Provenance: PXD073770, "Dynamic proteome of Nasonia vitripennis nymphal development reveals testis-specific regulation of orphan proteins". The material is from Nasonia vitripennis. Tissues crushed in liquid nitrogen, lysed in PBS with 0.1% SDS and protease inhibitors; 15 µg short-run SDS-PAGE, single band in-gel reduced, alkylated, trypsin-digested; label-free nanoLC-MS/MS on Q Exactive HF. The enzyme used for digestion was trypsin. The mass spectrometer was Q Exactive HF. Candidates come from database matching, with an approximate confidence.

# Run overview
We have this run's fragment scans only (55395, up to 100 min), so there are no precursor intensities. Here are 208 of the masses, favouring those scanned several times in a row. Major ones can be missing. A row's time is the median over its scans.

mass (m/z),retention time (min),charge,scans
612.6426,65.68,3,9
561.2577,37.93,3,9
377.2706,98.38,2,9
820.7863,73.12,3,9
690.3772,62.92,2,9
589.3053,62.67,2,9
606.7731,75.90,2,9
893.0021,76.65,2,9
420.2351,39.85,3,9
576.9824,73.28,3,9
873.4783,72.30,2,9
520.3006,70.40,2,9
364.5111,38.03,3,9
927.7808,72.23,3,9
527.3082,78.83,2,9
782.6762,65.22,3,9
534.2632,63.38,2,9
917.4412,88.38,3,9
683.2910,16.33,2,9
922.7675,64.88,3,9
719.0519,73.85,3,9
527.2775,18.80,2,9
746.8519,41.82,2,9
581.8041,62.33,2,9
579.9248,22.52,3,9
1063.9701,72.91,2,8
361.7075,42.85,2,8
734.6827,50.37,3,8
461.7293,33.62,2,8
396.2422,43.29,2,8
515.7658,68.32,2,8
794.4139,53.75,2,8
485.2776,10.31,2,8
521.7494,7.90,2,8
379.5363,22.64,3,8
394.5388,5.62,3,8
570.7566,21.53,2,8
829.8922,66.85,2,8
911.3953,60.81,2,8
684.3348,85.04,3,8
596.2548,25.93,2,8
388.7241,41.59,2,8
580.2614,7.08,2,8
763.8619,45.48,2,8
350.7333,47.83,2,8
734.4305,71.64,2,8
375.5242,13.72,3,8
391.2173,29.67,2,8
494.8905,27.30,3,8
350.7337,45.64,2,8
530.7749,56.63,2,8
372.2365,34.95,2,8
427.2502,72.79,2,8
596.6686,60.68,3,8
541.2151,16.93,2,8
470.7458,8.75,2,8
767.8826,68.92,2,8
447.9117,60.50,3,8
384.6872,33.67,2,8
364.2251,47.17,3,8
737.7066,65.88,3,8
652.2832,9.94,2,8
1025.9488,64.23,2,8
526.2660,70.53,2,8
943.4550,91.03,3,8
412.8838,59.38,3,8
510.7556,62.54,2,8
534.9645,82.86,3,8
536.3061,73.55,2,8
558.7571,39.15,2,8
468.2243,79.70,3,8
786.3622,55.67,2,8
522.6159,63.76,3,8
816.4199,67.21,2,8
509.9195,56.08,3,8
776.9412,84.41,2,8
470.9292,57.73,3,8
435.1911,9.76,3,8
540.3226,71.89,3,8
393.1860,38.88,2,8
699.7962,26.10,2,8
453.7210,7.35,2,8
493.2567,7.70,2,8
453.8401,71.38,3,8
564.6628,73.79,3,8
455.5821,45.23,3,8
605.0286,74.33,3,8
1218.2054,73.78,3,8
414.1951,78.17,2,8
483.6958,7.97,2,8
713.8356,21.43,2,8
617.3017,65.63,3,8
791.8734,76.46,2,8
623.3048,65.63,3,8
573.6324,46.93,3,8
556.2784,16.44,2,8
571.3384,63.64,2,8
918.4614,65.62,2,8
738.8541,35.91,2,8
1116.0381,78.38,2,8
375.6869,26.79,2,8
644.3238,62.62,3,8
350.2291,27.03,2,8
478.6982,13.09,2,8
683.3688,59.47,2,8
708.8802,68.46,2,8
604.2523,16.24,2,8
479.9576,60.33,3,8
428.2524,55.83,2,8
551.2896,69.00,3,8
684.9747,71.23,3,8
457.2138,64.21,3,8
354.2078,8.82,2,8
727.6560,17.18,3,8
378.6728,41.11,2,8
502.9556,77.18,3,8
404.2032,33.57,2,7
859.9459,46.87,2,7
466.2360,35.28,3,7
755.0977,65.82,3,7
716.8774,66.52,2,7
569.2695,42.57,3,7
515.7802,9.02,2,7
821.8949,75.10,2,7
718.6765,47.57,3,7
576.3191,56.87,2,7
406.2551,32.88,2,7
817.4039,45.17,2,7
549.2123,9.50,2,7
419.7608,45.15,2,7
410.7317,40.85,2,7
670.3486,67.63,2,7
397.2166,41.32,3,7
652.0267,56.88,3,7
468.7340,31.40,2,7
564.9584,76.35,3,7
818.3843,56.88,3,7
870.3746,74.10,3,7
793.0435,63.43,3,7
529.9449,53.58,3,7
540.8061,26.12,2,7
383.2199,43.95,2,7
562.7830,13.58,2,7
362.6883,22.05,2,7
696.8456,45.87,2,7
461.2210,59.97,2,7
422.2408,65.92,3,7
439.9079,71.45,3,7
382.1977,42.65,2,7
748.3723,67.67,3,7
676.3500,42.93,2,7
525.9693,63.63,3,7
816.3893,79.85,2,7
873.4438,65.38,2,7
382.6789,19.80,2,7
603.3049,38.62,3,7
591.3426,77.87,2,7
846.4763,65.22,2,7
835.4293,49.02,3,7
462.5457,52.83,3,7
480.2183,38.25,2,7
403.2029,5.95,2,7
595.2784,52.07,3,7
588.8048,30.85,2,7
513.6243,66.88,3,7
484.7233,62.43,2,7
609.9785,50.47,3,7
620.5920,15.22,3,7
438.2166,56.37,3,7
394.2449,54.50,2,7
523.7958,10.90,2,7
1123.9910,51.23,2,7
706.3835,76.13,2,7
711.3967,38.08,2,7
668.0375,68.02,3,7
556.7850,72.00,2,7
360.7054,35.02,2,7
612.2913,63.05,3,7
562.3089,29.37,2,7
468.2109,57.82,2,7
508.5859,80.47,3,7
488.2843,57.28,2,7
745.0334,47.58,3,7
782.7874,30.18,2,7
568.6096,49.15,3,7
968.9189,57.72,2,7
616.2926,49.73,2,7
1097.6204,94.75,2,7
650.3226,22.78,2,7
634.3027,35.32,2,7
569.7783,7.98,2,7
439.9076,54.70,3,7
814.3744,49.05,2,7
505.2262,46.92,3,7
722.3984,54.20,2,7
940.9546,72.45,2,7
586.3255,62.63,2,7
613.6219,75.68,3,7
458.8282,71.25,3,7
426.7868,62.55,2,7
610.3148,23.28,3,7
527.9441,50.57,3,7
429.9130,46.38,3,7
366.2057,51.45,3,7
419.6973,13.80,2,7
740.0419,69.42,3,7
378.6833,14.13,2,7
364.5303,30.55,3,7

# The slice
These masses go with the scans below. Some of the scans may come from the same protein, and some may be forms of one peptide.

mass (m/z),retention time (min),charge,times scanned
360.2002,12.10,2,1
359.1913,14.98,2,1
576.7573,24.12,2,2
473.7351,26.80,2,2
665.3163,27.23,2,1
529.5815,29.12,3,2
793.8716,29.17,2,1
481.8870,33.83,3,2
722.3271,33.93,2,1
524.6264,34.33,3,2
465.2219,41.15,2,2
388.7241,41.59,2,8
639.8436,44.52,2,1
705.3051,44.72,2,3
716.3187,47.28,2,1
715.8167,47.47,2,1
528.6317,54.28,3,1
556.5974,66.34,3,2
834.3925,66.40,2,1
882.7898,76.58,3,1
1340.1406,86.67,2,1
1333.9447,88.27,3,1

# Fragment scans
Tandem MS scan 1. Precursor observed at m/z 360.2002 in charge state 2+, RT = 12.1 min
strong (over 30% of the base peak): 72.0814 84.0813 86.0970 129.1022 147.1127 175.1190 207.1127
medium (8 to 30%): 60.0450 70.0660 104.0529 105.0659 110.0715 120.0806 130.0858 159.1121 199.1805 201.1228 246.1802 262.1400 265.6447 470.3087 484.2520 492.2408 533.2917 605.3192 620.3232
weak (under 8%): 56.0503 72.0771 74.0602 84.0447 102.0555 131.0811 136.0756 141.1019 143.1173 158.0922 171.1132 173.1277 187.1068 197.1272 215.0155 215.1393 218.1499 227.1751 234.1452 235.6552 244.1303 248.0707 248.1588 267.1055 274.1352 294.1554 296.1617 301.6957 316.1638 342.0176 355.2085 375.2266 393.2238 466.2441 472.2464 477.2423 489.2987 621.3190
Candidates, best first:
1. VSSALDK (99%)
Protein: Obg-like ATPase 1 (A0A7M7LS78)
Peak annotations: 60.0450: immonium S; 72.0814: immonium V; 84.0813: immonium K-17; 86.0970: immonium L/I; 129.1022: y_1-18; 130.0858: y_1-17; 147.1127: y_1; 159.1121: a_2; 187.1068: b_2; 244.1303: y_2-18; 262.1400: y_2; 274.1352: b_3; 375.2266: y_3; 533.2917: y_5; 620.3232: y_6

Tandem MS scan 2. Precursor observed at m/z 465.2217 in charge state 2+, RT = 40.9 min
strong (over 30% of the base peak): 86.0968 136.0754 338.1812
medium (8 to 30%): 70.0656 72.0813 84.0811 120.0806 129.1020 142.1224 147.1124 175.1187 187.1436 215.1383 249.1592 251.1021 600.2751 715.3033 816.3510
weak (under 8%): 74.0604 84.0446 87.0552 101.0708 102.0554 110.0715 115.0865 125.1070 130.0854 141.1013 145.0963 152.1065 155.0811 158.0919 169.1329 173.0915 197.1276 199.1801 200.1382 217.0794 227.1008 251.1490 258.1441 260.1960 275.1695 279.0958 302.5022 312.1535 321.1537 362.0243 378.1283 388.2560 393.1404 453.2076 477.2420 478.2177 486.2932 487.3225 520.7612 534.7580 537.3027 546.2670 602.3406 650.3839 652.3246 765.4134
Candidates, best first:
1. LTDFDYR (99%)
Protein: Cuticlin-1 (A0A7M7H8Z0)
Peak annotations: 74.0604: immonium T; 86.0968: immonium L/I; 120.0806: immonium F; 136.0754: immonium Y; 158.0919: y_1-17; 175.1187: y_1; 187.1436: a_2; 197.1276: b_2-18; 215.1383: b_2; 217.0794: internal-TD; 251.1021: internal-DY-28; 279.0958: internal-DY; 312.1535: b_3-18; 321.1537: y_2-17; 338.1812: y_2; 378.1283: internal-DFD; 453.2076: y_3; 600.2751: y_4; 715.3033: y_5; 816.3510: y_6

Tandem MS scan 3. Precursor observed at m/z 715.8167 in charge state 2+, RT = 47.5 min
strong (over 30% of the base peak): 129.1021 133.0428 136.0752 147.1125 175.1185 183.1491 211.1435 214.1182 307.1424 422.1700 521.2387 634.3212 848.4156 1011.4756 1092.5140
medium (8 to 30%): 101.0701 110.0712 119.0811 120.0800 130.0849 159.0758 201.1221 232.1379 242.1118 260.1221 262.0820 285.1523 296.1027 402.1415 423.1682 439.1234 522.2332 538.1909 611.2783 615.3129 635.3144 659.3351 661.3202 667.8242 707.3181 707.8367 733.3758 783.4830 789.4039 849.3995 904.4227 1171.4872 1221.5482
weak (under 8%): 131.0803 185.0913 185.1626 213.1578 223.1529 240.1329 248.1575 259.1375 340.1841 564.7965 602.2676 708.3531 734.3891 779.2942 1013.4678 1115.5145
Candidates, best first:
1. TGTC[Carbamidomethyl]YDVIVDC[Carbamidomethyl]K (99%)
Protein: Cuticlin-1 (A0A7M7H8Z0)
Peak annotations: 129.1021: y_1-18; 130.0849: y_1-17; 131.0803: a_2; 133.0428: immonium C(cam); 136.0752: immonium Y; 147.1125: y_1; 159.0758: b_2; 185.1626: internal-VI-28; 213.1578: internal-VI; 242.1118: b_3-18; 260.1221: b_3; 307.1424: y_2; 402.1415: b_4-18; 422.1700: y_3; 439.1234: internal-C[Carbamidomethyl]YD; 521.2387: y_4; 538.1909: internal-C[Carbamidomethyl]YDV; 634.3212: y_5; 779.2942: b_7-18; 848.4156: y_7; 1011.4756: y_8

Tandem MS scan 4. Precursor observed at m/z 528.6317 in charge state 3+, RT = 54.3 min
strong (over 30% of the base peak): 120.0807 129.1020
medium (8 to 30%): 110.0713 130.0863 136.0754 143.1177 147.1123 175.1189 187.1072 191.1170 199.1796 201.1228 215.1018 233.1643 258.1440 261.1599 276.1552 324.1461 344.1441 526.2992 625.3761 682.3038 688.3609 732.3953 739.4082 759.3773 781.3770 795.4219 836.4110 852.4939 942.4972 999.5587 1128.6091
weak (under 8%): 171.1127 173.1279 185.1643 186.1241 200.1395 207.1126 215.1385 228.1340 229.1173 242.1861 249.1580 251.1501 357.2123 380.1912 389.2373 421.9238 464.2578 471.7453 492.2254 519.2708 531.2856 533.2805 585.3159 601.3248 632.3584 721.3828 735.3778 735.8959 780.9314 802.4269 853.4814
Candidates, best first:
1. LKDVEFLNVHLEK (99%)
Protein: Obg-like ATPase 1 (A0A7M7LS78)
Peak annotations: 110.0713: immonium H; 120.0807: immonium F; 129.1020: y_1-18; 130.0863: y_1-17; 147.1123: y_1; 242.1861: b_2; 258.1440: y_2-18; 276.1552: y_2; 344.1441: internal-DVE; 357.2123: b_3; 380.1912: internal-HLE; 389.2373: y_3; 464.2578: internal-LNVH; 471.7453: b_8-17^2; 526.2992: y_4; 585.3159: b_5; 625.3761: y_5; 732.3953: b_6; 735.8959: y_12^2; 739.4082: y_6; 852.4939: y_7; 942.4972: b_8-17; 999.5587: y_8; 1128.6091: y_9

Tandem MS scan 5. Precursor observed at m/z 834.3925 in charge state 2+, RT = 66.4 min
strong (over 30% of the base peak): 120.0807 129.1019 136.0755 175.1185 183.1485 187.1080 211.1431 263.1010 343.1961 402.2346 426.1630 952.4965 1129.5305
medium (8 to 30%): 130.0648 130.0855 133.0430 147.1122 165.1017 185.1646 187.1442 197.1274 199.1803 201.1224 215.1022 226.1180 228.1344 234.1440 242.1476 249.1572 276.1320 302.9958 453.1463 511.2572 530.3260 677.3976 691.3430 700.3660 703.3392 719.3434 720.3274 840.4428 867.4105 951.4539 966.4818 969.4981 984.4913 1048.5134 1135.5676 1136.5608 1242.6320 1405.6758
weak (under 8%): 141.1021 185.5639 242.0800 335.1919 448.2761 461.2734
Candidates, best first:
1. FDYLC[Carbamidomethyl]EYFKPASK (99%)
Protein: Obg-like ATPase 1 (A0A7M7LS78)
Peak annotations: 120.0807: immonium F; 129.1019: y_1-18; 130.0855: y_1-17; 133.0430: immonium C(cam); 136.0755: immonium Y; 147.1122: y_1; 234.1440: y_2; 263.1010: b_2; 402.2346: y_4; 426.1630: b_3; 530.3260: y_5; 677.3976: y_6; 703.3392: y_11^2; 969.4981: y_8; 1129.5305: y_9; 1405.6758: y_11

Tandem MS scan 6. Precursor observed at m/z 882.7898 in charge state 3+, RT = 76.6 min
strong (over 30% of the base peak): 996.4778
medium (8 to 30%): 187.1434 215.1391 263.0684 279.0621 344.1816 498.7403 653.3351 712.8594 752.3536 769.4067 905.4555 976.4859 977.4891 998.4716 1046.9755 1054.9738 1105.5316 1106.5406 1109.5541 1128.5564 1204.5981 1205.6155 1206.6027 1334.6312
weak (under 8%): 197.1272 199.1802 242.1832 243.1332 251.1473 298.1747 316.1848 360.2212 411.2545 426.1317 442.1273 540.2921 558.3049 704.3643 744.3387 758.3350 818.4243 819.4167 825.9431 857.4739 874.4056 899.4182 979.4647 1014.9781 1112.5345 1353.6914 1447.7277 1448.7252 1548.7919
Candidates, best first:
1. IKEWVDKNDPGAALIPFSGAFENK (90%)
Protein: Obg-like ATPase 1 (A0A7M7LS78)
Peak annotations: 242.1832: b_2; 498.7403: y_9^2; 712.8594: b_13^2; 752.3536: y_7; 769.4067: b_14^2; 825.9431: b_15^2; 899.4182: y_8; 979.4647: y_9-17; 996.4778: y_9; 1109.5541: y_10; 1128.5564: b_9; 1205.6155: y_11-17; 1353.6914: b_12

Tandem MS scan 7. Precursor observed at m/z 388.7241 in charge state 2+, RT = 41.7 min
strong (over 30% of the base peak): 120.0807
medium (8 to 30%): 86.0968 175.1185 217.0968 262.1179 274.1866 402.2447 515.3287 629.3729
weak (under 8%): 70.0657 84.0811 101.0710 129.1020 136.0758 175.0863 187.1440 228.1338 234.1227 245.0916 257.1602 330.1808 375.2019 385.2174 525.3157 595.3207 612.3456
Candidates, best first: unknown

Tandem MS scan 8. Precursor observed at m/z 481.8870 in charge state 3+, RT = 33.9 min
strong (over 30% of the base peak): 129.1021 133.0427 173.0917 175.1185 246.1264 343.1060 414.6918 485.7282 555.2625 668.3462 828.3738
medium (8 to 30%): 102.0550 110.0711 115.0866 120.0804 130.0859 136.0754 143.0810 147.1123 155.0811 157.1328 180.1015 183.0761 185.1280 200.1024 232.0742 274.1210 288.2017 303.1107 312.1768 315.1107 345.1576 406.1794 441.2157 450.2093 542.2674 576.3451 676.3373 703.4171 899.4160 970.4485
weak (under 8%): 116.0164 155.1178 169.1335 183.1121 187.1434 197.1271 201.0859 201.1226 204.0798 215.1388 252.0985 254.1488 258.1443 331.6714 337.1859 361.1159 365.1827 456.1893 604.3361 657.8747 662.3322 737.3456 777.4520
Candidates, best first:
1. EAC[Carbamidomethyl]LAAC[Carbamidomethyl]LNEHR (99%)
Protein: Cuticlin-1 (A0A7M7H8Z0)
Peak annotations: 102.0550: a_1; 110.0711: immonium H; 115.0866: internal-AA-28; 133.0427: immonium C(cam); 143.0810: internal-AA; 157.1328: internal-LA-28; 173.0917: a_2; 175.1185: y_1; 183.0761: b_2-18; 185.1280: internal-LA; 201.0859: b_2; 204.0798: internal-AC[Carbamidomethyl]-28; 232.0742: internal-AC[Carbamidomethyl]; 246.1264: internal-C[Carbamidomethyl]L-28; 274.1210: internal-C[Carbamidomethyl]L; 303.1107: internal-AAC[Carbamidomethyl]; 312.1768: y_2; 343.1060: b_3-18; 345.1576: internal-AC[Carbamidomethyl]L; 361.1159: b_3; 406.1794: y_6-17^2; 414.6918: y_6^2; 441.2157: y_3; 450.2093: y_7^2; 456.1893: b_4-18; 485.7282: y_8^2; 542.2674: y_9^2; 555.2625: y_4; 668.3462: y_5; 828.3738: y_6; 899.4160: y_7; 970.4485: y_8

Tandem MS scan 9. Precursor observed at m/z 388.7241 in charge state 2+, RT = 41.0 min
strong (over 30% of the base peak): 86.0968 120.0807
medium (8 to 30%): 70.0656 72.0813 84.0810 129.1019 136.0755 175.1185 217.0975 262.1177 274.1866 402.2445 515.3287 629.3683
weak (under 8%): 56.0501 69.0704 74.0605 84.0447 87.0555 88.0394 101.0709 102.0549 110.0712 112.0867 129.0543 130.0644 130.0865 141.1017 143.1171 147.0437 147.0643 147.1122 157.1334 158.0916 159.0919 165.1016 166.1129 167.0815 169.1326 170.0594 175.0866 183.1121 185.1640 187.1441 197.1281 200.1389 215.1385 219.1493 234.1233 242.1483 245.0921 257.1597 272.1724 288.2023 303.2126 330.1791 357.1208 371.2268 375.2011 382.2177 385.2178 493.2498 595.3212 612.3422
Candidates, best first: unassigned

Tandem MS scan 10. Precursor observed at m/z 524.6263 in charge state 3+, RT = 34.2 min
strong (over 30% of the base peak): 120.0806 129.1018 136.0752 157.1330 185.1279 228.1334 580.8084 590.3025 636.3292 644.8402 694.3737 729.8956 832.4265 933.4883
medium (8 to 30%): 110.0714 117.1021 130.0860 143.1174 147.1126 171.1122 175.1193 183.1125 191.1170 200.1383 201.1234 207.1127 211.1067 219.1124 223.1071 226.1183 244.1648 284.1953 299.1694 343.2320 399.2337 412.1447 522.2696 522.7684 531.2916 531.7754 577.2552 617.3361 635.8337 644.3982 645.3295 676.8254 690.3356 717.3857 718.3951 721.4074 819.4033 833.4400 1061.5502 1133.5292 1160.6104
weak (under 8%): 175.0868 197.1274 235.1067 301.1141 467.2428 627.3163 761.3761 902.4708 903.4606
Candidates, best first:
1. IAVQVQTNKPFNGR (99%)
Protein: Cuticlin-1 (A0A7M7H8Z0)
Peak annotations: 120.0806: immonium F; 143.1174: internal-AV-28; 157.1330: a_2; 171.1122: internal-AV; 175.1193: y_1; 185.1279: b_2; 200.1383: internal-VQ-28; 228.1334: internal-VQ; 284.1953: b_3; 299.1694: internal-AVQ; 467.2428: y_8^2; 522.2696: y_9-18^2; 522.7684: y_9-17^2; 580.8084: y_10^2; 590.3025: y_5; 635.8337: y_11-18^2; 636.3292: y_11-17^2; 644.8402: y_11^2; 694.3737: y_12^2; 718.3951: y_6; 729.8956: y_13^2; 832.4265: y_7; 933.4883: y_8; 1061.5502: y_9; 1160.6104: y_10

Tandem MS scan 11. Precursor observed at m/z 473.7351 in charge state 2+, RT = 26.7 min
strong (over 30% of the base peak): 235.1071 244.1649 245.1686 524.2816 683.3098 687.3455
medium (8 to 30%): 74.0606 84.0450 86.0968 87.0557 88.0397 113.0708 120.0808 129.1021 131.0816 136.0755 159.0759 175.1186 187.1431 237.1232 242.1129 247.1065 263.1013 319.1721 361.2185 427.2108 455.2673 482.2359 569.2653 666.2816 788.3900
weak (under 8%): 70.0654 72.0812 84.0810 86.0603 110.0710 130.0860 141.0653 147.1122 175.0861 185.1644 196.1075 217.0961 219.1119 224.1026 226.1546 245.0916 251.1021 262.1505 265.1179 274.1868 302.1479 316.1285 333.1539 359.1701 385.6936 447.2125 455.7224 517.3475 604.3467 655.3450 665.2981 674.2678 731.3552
Candidates, best first:
1. GTTYYSVR (99%)
Protein: Cuticlin-1 (A0A7M7H8Z0)
Peak annotations: 72.0812: immonium V; 74.0606: immonium T; 131.0816: a_2; 136.0755: immonium Y; 141.0653: b_2-18; 159.0759: b_2; 175.1186: y_1; 242.1129: b_3-18; 274.1868: y_2; 361.2185: y_3; 385.6936: y_6-18^2; 524.2816: y_4; 687.3455: y_5; 788.3900: y_6
Apparently also in the isolation window: DFNSYGSR (2+), giving 262.1505: y_2; 263.1013: b_2; 319.1721: y_3; 482.2359: y_4; 569.2653: y_5; 683.3098: y_6

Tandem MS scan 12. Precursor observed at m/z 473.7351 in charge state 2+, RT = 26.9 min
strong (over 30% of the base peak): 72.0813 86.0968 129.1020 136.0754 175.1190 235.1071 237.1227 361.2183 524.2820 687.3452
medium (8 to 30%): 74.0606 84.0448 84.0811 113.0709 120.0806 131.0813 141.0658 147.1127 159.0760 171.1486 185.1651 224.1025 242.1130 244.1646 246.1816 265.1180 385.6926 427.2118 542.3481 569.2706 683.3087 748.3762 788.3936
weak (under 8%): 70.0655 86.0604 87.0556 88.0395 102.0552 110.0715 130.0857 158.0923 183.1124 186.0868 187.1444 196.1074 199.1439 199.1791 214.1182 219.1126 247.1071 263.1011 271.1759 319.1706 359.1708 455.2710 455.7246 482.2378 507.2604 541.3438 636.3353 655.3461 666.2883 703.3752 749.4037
The same precursor as scan 11 and at about the same time. Shared peaks include that scan's b_2, y_1, y_3, y_4, y_5 and y_6.
Candidates, best first:
1. GTTYYSVR (99%)
Protein: Cuticlin-1 (A0A7M7H8Z0)
Peak annotations: 72.0813: immonium V; 74.0606: immonium T; 131.0813: a_2; 136.0754: immonium Y; 141.0658: b_2-18; 158.0923: y_1-17; 159.0760: b_2; 175.1190: y_1; 237.1227: internal-TY-28; 242.1130: b_3-18; 247.1071: internal-TY-18; 265.1180: internal-TY; 361.2183: y_3; 385.6926: y_6-18^2; 507.2604: y_4-17; 524.2820: y_4; 687.3452: y_5; 788.3936: y_6
Apparently also in the isolation window: DFNSYGSR (2+), giving 263.1011: b_2; 319.1706: y_3; 482.2378: y_4; 569.2706: y_5; 683.3087: y_6

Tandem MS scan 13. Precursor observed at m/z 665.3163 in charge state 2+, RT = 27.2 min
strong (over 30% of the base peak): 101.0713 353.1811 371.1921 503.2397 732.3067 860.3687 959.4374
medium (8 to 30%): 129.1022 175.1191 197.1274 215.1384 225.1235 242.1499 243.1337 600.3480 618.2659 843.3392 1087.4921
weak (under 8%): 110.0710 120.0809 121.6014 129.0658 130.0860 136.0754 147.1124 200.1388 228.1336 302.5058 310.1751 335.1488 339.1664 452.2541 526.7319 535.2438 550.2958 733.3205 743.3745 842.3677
Candidates, best first:
1. ELQVQNDPAC[Carbamidomethyl]R (99%)
Protein: Cuticlin-1 (A0A7M7H8Z0)
Peak annotations: 101.0713: immonium Q; 175.1191: y_1; 200.1388: internal-QV-28; 215.1384: a_2; 225.1235: b_2-18; 228.1336: internal-QV; 242.1499: internal-LQ; 243.1337: b_2; 335.1488: y_2; 353.1811: b_3-18; 371.1921: b_3; 452.2541: b_4-18; 503.2397: y_4; 535.2438: y_9-18^2; 618.2659: y_5; 732.3067: y_6; 843.3392: y_7-17; 860.3687: y_7; 959.4374: y_8; 1087.4921: y_9

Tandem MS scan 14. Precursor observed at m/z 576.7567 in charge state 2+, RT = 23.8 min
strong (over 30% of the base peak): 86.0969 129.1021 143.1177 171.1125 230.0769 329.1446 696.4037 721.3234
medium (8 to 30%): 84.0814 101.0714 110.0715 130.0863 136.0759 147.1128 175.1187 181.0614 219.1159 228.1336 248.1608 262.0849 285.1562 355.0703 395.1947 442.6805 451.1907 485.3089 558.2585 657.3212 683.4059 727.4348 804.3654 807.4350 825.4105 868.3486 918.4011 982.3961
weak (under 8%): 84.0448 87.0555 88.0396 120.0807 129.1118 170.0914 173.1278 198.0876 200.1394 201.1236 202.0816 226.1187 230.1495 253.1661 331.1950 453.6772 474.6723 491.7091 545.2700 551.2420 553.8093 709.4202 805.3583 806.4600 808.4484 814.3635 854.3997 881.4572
Candidates, best first:
1. AVNM[Oxidation]YYM[Oxidation]TK (99%)
Protein: Cuticlin-1 (A0A7M7H8Z0)
Peak annotations: 84.0814: immonium K-17; 87.0555: immonium N; 129.1021: y_1-18; 130.0863: y_1-17; 136.0759: immonium Y; 143.1177: a_2; 147.1128: y_1; 171.1125: b_2; 230.1495: y_2-18; 248.1608: y_2; 285.1562: b_3; 331.1950: y_3-64; 395.1947: y_3; 491.7091: y_7^2; 558.2585: y_4; 657.3212: y_5-64; 721.3234: y_5; 868.3486: y_6; 918.4011: y_7-64; 982.3961: y_7

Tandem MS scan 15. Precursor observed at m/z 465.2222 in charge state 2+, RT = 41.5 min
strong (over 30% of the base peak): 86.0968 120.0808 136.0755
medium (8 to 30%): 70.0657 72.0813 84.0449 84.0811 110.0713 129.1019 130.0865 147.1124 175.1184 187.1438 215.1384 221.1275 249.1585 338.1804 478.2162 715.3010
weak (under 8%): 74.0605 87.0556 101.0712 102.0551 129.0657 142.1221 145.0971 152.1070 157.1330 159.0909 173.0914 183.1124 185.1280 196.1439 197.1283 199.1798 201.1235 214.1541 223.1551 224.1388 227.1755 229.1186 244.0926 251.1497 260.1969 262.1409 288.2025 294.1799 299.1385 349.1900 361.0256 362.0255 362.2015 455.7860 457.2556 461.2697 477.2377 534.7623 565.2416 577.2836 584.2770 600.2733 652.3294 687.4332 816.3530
Same precursor as scan 2. Shared peaks include that scan's b_2, y_1, y_2, y_4, y_5 and y_6.
Candidates, best first:
1. LTDFDYR (99%)
Protein: Cuticlin-1 (A0A7M7H8Z0)
Peak annotations: 74.0605: immonium T; 86.0968: immonium L/I; 120.0808: immonium F; 136.0755: immonium Y; 175.1184: y_1; 187.1438: a_2; 197.1283: b_2-18; 215.1384: b_2; 338.1804: y_2; 477.2377: b_4; 600.2733: y_4; 715.3010: y_5; 816.3530: y_6

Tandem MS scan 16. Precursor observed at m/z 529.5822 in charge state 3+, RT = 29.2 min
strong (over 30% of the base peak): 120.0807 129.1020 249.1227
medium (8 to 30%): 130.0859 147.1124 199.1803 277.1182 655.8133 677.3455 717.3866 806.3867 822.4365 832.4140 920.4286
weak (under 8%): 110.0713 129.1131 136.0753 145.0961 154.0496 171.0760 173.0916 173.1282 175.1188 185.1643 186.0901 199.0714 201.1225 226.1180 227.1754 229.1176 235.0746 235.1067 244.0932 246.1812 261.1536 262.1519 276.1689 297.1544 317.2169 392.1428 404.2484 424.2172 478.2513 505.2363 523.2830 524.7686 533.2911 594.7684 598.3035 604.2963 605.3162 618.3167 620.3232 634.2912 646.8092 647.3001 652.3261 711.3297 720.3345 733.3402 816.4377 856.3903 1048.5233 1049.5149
Candidates, best first:
1. FEDFKNEGSESAVK (99%)
Protein: Obg-like ATPase 1 (A0A7M7LS78)
Peak annotations: 120.0807: immonium F; 129.1020: y_1-18; 130.0859: y_1-17; 147.1124: y_1; 244.0932: internal-NE; 246.1812: y_2; 249.1227: a_2; 276.1689: internal-FK; 277.1182: b_2; 317.2169: y_3; 392.1428: b_3; 404.2484: y_4; 505.2363: internal-DFKN; 524.7686: y_10^2; 533.2911: y_5; 598.3035: y_11^2; 620.3232: y_6; 646.8092: y_12-18^2; 647.3001: y_12-17^2; 655.8133: y_12^2; 677.3455: y_7; 711.3297: y_13-18^2; 720.3345: y_13^2; 806.3867: y_8; 920.4286: y_9; 1048.5233: y_10

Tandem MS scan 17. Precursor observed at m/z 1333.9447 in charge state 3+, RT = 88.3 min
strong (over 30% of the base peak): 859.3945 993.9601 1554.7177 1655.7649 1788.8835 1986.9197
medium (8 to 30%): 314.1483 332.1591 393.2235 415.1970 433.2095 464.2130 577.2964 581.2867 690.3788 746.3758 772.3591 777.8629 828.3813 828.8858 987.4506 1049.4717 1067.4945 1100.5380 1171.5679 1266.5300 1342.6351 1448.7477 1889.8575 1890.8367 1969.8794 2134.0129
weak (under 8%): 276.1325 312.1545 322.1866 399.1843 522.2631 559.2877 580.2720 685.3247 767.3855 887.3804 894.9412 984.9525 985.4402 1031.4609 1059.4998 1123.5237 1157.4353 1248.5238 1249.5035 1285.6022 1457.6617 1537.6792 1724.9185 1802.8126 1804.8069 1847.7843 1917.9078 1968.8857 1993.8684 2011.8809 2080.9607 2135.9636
Candidates, best first:
1. STFQIIDDEGC[Carbamidomethyl]PVDSSIFPSFTPDGNALQSSYEAFR at M+2 (99%)
Protein: Cuticlin-1 (A0A7M7H8Z0)
Peak annotations: 276.1325: internal-FQ; 312.1545: internal-PVD; 314.1483: internal-FPS-18; 322.1866: y_2; 332.1591: internal-FPS; 393.2235: y_3; 399.1843: internal-PVDS; 433.2095: internal-PSFT; 464.2130: b_4; 522.2631: y_4; 559.2877: b_5-18; 577.2964: b_5; 685.3247: y_5; 690.3788: b_6; 772.3591: y_6; 777.8629: y_14^2; 828.3813: y_15^2; 828.8858: y_15^2 iso1; 859.3945: y_7; 984.9525: y_18-18^2; 985.4402: y_18-17^2; 987.4506: y_8; 993.9601: y_18^2; 1031.4609: b_9-18; 1049.4717: b_9; 1067.4945: y_19^2; 1100.5380: y_9; 1171.5679: y_10; 1248.5238: b_11-18; 1249.5035: b_11-17; 1266.5300: b_11; 1285.6022: y_11; 1342.6351: y_12; 1457.6617: y_13; 1537.6792: y_14-17; 1554.7177: y_14; 1655.7649: y_15; 1802.8126: y_16; 1847.7843: b_17-17; 1889.8575: y_17; 1968.8857: y_18-18; 1969.8794: y_18-17; 1986.9197: y_18; 1993.8684: b_18-18; 2011.8809: b_18

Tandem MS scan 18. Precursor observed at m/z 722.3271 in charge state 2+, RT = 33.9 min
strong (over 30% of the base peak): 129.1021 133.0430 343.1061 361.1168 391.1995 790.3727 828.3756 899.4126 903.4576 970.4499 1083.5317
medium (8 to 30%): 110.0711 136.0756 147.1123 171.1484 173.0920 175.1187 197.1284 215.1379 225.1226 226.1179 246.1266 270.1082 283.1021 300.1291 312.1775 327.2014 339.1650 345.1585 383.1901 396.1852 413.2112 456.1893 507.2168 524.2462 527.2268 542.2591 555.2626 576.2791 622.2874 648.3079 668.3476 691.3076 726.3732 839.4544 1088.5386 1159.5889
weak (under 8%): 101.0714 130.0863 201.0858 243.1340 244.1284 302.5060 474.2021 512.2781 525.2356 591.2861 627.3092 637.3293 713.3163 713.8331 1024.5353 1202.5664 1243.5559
The same neutral mass as scan 8, at another charge and at about the same time. Recurring here: that scan's b_3, y_1, y_2, y_4, y_5, y_6, y_7 and y_8.
Candidates, best first:
1. EAC[Carbamidomethyl]LAAC[Carbamidomethyl]LNEHR (99%)
Protein: Cuticlin-1 (A0A7M7H8Z0)
Peak annotations: 110.0711: immonium H; 133.0430: immonium C(cam); 173.0920: a_2; 175.1187: y_1; 201.0858: b_2; 312.1775: y_2; 343.1061: b_3-18; 345.1585: internal-AC[Carbamidomethyl]L; 361.1168: b_3; 456.1893: b_4-18; 474.2021: b_4; 527.2268: b_5-18; 555.2626: y_4; 622.2874: y_10^2; 668.3476: y_5; 713.3163: p-18^2; 828.3756: y_6; 899.4126: y_7; 970.4499: y_8; 1083.5317: y_9; 1243.5559: y_10
Apparently also in the isolation window: ELNGQIVDGQPM[Oxidation]K (2+), giving 147.1123: y_1; 243.1340: b_2; 391.1995: y_3; 542.2591: b_5; 576.2791: y_5; 691.3076: y_6; 790.3727: y_7; 903.4576: y_8; 1088.5386: y_10

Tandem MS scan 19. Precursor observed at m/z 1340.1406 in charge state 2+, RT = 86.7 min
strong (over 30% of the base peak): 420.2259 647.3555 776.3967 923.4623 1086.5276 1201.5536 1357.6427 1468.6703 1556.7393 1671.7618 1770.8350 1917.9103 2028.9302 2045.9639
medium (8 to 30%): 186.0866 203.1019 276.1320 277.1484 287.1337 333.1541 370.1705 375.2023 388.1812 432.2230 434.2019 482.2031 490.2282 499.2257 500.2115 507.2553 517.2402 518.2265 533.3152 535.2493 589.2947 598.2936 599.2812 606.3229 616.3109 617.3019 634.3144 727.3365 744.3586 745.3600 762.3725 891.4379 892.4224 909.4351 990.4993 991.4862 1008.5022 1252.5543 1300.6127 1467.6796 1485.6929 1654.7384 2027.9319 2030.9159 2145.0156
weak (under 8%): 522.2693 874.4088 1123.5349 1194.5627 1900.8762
Candidates, best first:
1. TTGQFVQFVDAQGVDYFENLC[Carbamidomethyl]LK (99%)
Protein: Cuticlin-1 (A0A7M7H8Z0)
Peak annotations: 186.0866: internal-GQ; 203.1019: b_2; 276.1320: internal-QF; 287.1337: internal-TGQ; 333.1541: internal-GQF; 370.1705: b_4-18; 375.2023: internal-QFV; 388.1812: b_4; 420.2259: y_3; 432.2230: internal-GQFV; 434.2019: internal-TGQF; 490.2282: internal-QFVD; 507.2553: a_5; 517.2402: b_5-18; 518.2265: b_5-17; 522.2693: internal-FVQF; 533.3152: y_4; 535.2493: b_5; 606.3229: a_6; 616.3109: b_6-18; 617.3019: b_6-17; 634.3144: b_6; 647.3555: y_5; 744.3586: b_7-18; 745.3600: b_7-17; 762.3725: b_7; 776.3967: y_6; 891.4379: b_8-18; 892.4224: b_8-17; 909.4351: b_8; 923.4623: y_7; 990.4993: b_9-18; 991.4862: b_9-17; 1008.5022: b_9; 1086.5276: y_8; 1123.5349: b_10; 1194.5627: b_11; 1201.5536: y_9; 1300.6127: y_10; 1357.6427: y_11; 1467.6796: y_12-18; 1468.6703: y_12-17; 1485.6929: y_12; 1556.7393: y_13; 1654.7384: y_14-17; 1671.7618: y_14; 1770.8350: y_15; 1900.8762: y_16-17; 1917.9103: y_16; 2027.9319: y_17-18; 2028.9302: y_17-17; 2045.9639: y_17; 2145.0156: y_18

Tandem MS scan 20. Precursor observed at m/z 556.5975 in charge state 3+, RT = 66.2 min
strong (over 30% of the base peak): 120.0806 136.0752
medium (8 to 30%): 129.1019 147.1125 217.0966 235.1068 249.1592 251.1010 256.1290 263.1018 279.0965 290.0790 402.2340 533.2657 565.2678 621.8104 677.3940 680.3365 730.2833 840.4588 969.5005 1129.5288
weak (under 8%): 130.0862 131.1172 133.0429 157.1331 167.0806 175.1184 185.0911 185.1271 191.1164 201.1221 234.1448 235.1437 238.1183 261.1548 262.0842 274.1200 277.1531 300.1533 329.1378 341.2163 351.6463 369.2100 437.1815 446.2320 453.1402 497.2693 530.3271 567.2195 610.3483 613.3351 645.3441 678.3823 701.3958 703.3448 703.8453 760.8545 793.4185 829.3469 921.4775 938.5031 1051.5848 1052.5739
Same neutral mass as scan 5, at another charge and at about the same time. Recurring here: that scan's y_1, y_2, y_4, y_5, y_6, y_8, y_9 and y_11^2.
Candidates, best first:
1. FDYLC[Carbamidomethyl]EYFKPASK (99%)
Protein: Obg-like ATPase 1 (A0A7M7LS78)
Peak annotations: 120.0806: immonium F; 129.1019: y_1-18; 130.0862: y_1-17; 133.0429: immonium C(cam); 136.0752: immonium Y; 147.1125: y_1; 234.1448: y_2; 235.1068: a_2; 238.1183: internal-PAS-18; 249.1592: internal-YL-28; 251.1010: internal-DY-28; 256.1290: internal-PAS; 262.0842: internal-C[Carbamidomethyl]E-28; 263.1018: b_2; 274.1200: internal-LC[Carbamidomethyl]; 277.1531: internal-YL; 279.0965: internal-DY; 290.0790: internal-C[Carbamidomethyl]E; 402.2340: y_4; 437.1815: internal-YLC[Carbamidomethyl]; 453.1402: internal-C[Carbamidomethyl]EY; 530.3271: y_5; 565.2678: y_9^2; 621.8104: y_10^2; 677.3940: y_6; 703.3448: y_11^2; 703.8453: y_11^2 iso1; 760.8545: y_12^2; 840.4588: y_7; 969.5005: y_8; 1129.5288: y_9

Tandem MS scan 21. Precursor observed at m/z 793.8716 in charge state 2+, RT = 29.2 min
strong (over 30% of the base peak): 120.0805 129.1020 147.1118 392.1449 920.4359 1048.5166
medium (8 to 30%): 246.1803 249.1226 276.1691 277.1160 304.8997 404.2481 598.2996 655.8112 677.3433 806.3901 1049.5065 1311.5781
Same neutral mass as scan 16, at another charge and at about the same time. Recurring here: scan 16's y_2, y_4, y_7, y_8, y_9, y_10, y_11^2 and y_12^2.
Candidates, best first:
1. FEDFKNEGSESAVK (99%)
Protein: Obg-like ATPase 1 (A0A7M7LS78)
Peak annotations: 120.0805: immonium F; 129.1020: y_1-18; 147.1118: y_1; 246.1803: y_2; 249.1226: a_2; 276.1691: internal-FK; 277.1160: b_2; 392.1449: b_3; 404.2481: y_4; 598.2996: y_11^2; 655.8112: y_12^2; 677.3433: y_7; 806.3901: y_8; 920.4359: y_9; 1048.5166: y_10

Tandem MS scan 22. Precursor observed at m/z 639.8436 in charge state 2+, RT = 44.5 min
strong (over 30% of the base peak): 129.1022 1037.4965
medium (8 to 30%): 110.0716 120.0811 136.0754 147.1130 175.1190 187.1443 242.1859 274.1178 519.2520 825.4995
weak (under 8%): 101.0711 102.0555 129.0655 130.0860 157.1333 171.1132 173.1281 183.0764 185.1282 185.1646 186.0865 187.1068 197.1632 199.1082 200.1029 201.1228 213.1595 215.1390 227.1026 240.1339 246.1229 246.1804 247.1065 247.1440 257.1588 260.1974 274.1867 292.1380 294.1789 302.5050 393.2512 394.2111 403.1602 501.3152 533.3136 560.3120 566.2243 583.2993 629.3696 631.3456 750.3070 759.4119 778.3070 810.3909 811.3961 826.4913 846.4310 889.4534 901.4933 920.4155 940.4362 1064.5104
Candidates, best first:
1. LKPEYDC[Carbamidomethyl]LLK (99%)
Protein: Obg-like ATPase 1 (A0A7M7LS78)
Peak annotations: 102.0555: immonium E; 129.1022: y_1-18; 130.0860: y_1-17; 136.0754: immonium Y; 147.1130: y_1; 242.1859: b_2; 260.1974: y_2; 519.2520: y_8^2; 533.3136: y_4; 583.2993: y_9^2; 631.3456: b_5; 778.3070: internal-PEYDC[Carbamidomethyl]L; 811.3961: y_6; 940.4362: y_7; 1037.4965: y_8

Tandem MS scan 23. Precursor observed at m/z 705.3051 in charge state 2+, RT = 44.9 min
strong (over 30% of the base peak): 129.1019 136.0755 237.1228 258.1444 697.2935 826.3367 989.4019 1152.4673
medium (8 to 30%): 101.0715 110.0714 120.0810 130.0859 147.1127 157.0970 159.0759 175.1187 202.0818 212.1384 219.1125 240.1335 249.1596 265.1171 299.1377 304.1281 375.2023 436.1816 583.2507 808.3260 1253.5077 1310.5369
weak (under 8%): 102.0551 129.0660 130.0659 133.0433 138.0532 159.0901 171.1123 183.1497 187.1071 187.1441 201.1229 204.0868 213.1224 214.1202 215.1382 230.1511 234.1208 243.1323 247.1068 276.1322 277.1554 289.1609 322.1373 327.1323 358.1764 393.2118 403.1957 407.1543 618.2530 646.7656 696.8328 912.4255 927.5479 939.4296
Candidates, best first:
1. VGTYYENFC[Carbamidomethyl]EK (99%)
Protein: Cuticlin-1 (A0A7M7H8Z0)
Peak annotations: 102.0551: immonium E; 120.0810: immonium F; 129.1019: a_2; 130.0859: y_1-17; 133.0433: immonium C(cam); 136.0755: immonium Y; 147.1127: y_1; 157.0970: b_2; 159.0759: internal-GT; 230.1511: a_3; 237.1228: internal-TY-28; 240.1335: b_3-18; 247.1068: internal-TY-18; 258.1444: b_3; 265.1171: internal-TY; 299.1377: internal-YY-28; 304.1281: internal-GTY-18; 322.1373: internal-GTY; 327.1323: internal-YY; 403.1957: b_4-18; 407.1543: internal-YEN; 436.1816: y_3; 583.2507: y_4; 618.2530: y_9-18^2; 646.7656: y_10-18^2; 697.2935: y_5; 808.3260: y_6-18; 826.3367: y_6; 989.4019: y_7; 1152.4673: y_8; 1253.5077: y_9; 1310.5369: y_10

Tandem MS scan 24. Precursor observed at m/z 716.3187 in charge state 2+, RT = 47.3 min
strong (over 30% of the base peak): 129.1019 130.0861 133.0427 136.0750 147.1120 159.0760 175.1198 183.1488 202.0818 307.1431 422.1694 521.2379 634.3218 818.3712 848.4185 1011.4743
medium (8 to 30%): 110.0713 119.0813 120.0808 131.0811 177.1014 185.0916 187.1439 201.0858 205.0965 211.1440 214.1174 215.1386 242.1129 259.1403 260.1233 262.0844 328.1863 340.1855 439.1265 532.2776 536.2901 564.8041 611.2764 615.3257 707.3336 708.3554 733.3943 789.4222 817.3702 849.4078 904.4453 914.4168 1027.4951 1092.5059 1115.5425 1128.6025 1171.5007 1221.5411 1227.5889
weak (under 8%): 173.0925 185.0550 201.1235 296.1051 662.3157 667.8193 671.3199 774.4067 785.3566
Candidates, best first:
1. TGTC[Carbamidomethyl]YDVIVDC[Carbamidomethyl]K at M+1 (99%)
Protein: Cuticlin-1 (A0A7M7H8Z0)
Peak annotations: 129.1019: y_1-18; 130.0861: y_1-17; 131.0811: a_2; 133.0427: immonium C(cam); 136.0750: immonium Y; 147.1120: y_1; 159.0760: b_2; 242.1129: b_3-18; 260.1233: b_3; 262.0844: internal-TC[Carbamidomethyl]; 307.1431: y_2; 328.1863: internal-DVI; 422.1694: y_3; 439.1265: internal-C[Carbamidomethyl]YD; 521.2379: y_4; 634.3218: y_5; 733.3943: y_6; 848.4185: y_7; 1011.4743: y_8; 1171.5007: y_9

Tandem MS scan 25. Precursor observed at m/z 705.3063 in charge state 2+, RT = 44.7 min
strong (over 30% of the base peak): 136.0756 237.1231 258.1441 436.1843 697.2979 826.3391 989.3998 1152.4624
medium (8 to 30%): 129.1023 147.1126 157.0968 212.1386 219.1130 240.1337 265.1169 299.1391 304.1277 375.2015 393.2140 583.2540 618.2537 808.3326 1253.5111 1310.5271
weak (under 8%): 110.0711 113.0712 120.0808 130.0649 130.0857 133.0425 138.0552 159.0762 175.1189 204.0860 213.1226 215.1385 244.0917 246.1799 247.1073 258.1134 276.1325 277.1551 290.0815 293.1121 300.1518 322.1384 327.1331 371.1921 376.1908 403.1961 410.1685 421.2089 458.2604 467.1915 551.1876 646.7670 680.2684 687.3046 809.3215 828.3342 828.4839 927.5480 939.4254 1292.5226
Same precursor as scan 23 and at about the same time. The peaks in common include scan 23's y_3, y_4, y_5, y_6, y_7, y_8, y_9 and y_10.
Candidates, best first:
1. VGTYYENFC[Carbamidomethyl]EK (99%)
Protein: Cuticlin-1 (A0A7M7H8Z0)
Peak annotations: 120.0808: immonium F; 129.1023: a_2; 130.0857: y_1-17; 133.0425: immonium C(cam); 136.0756: immonium Y; 147.1126: y_1; 157.0968: b_2; 159.0762: internal-GT; 237.1231: internal-TY-28; 240.1337: b_3-18; 244.0917: internal-EN; 247.1073: internal-TY-18; 258.1441: b_3; 265.1169: internal-TY; 290.0815: internal-C[Carbamidomethyl]E; 293.1121: internal-YE; 299.1391: internal-YY-28; 304.1277: internal-GTY-18; 322.1384: internal-GTY; 327.1331: internal-YY; 393.2140: a_4; 403.1961: b_4-18; 421.2089: b_4; 436.1843: y_3; 551.1876: internal-ENFC[Carbamidomethyl]; 583.2540: y_4; 618.2537: y_9-18^2; 646.7670: y_10-18^2; 680.2684: y_5-17; 697.2979: y_5; 808.3326: y_6-18; 826.3391: y_6; 989.3998: y_7; 1152.4624: y_8; 1253.5111: y_9; 1292.5226: y_10-18; 1310.5271: y_10

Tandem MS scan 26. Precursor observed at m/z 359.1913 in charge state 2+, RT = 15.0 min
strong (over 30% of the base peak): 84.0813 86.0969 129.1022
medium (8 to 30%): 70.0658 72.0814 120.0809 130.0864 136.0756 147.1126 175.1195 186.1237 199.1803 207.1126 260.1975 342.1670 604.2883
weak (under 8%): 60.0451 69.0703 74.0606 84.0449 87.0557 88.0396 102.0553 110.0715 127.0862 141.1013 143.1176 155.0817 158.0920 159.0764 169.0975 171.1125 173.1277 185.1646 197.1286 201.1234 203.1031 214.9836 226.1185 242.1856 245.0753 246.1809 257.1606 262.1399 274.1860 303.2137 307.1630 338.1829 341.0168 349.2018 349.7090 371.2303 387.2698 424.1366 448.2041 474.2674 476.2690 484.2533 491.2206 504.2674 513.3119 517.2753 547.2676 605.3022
Candidates, best first:
1. IGVADDK (98%)
Protein: Cuticlin-1 (A0A7M7H8Z0)
Peak annotations: 72.0814: immonium V; 84.0813: immonium K-17; 86.0969: immonium L/I; 88.0396: immonium D; 129.1022: y_1-18; 130.0864: y_1-17; 143.1176: a_2; 147.1126: y_1; 171.1125: b_2; 242.1856: a_3; 262.1399: y_2; 448.2041: y_4; 547.2676: y_5; 604.2883: y_6

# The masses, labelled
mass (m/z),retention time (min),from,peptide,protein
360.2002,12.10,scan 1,VSSALDK,Obg-like ATPase 1 (A0A7M7LS78)
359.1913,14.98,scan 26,IGVADDK,Cuticlin-1 (A0A7M7H8Z0)
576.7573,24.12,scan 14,AVNM[Oxidation]YYM[Oxidation]TK,Cuticlin-1 (A0A7M7H8Z0)
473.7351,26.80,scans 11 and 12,GTTYYSVR,Cuticlin-1 (A0A7M7H8Z0)
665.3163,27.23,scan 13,ELQVQNDPAC[Carbamidomethyl]R,Cuticlin-1 (A0A7M7H8Z0)
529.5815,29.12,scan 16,FEDFKNEGSESAVK,Obg-like ATPase 1 (A0A7M7LS78)
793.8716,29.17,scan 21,FEDFKNEGSESAVK,Obg-like ATPase 1 (A0A7M7LS78)
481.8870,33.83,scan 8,EAC[Carbamidomethyl]LAAC[Carbamidomethyl]LNEHR,Cuticlin-1 (A0A7M7H8Z0)
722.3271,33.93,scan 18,EAC[Carbamidomethyl]LAAC[Carbamidomethyl]LNEHR,Cuticlin-1 (A0A7M7H8Z0)
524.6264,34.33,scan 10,IAVQVQTNKPFNGR,Cuticlin-1 (A0A7M7H8Z0)
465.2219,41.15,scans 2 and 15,LTDFDYR,Cuticlin-1 (A0A7M7H8Z0)
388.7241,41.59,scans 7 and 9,unknown,-
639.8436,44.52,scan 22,LKPEYDC[Carbamidomethyl]LLK,Obg-like ATPase 1 (A0A7M7LS78)
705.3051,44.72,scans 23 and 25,VGTYYENFC[Carbamidomethyl]EK,Cuticlin-1 (A0A7M7H8Z0)
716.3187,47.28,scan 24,TGTC[Carbamidomethyl]YDVIVDC[Carbamidomethyl]K at M+1,Cuticlin-1 (A0A7M7H8Z0)
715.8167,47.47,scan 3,TGTC[Carbamidomethyl]YDVIVDC[Carbamidomethyl]K,Cuticlin-1 (A0A7M7H8Z0)
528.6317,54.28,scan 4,LKDVEFLNVHLEK,Obg-like ATPase 1 (A0A7M7LS78)
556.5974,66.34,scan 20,FDYLC[Carbamidomethyl]EYFKPASK,Obg-like ATPase 1 (A0A7M7LS78)
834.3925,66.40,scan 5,FDYLC[Carbamidomethyl]EYFKPASK,Obg-like ATPase 1 (A0A7M7LS78)
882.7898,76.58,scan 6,IKEWVDKNDPGAALIPFSGAFENK,Obg-like ATPase 1 (A0A7M7LS78)
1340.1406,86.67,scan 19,TTGQFVQFVDAQGVDYFENLC[Carbamidomethyl]LK,Cuticlin-1 (A0A7M7H8Z0)
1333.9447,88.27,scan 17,STFQIIDDEGC[Carbamidomethyl]PVDSSIFPSFTPDGNALQSSYEAFR at M+2,Cuticlin-1 (A0A7M7H8Z0)

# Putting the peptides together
- Scans 1, 4, 5, 6, 16, 20, 21 and 22: 6 peptides of Obg-like ATPase 1 (A0A7M7LS78). These scans cover residues 70-82, 153-165, 178-187, 245-268, 286-292 and 348-361 of its 397 residues.
- Scans 2, 3, 8, 10, 11, 12, 13, 14, 15, 17, 18, 19, 23, 24, 25 and 26: 11 peptides of Cuticlin-1 (A0A7M7H8Z0). These scans cover residues 35-49, 104-112, 149-160, 184-206, 222-228, 242-252, 310-320, 349-360, 364-377 and 529-564 of its 699 residues.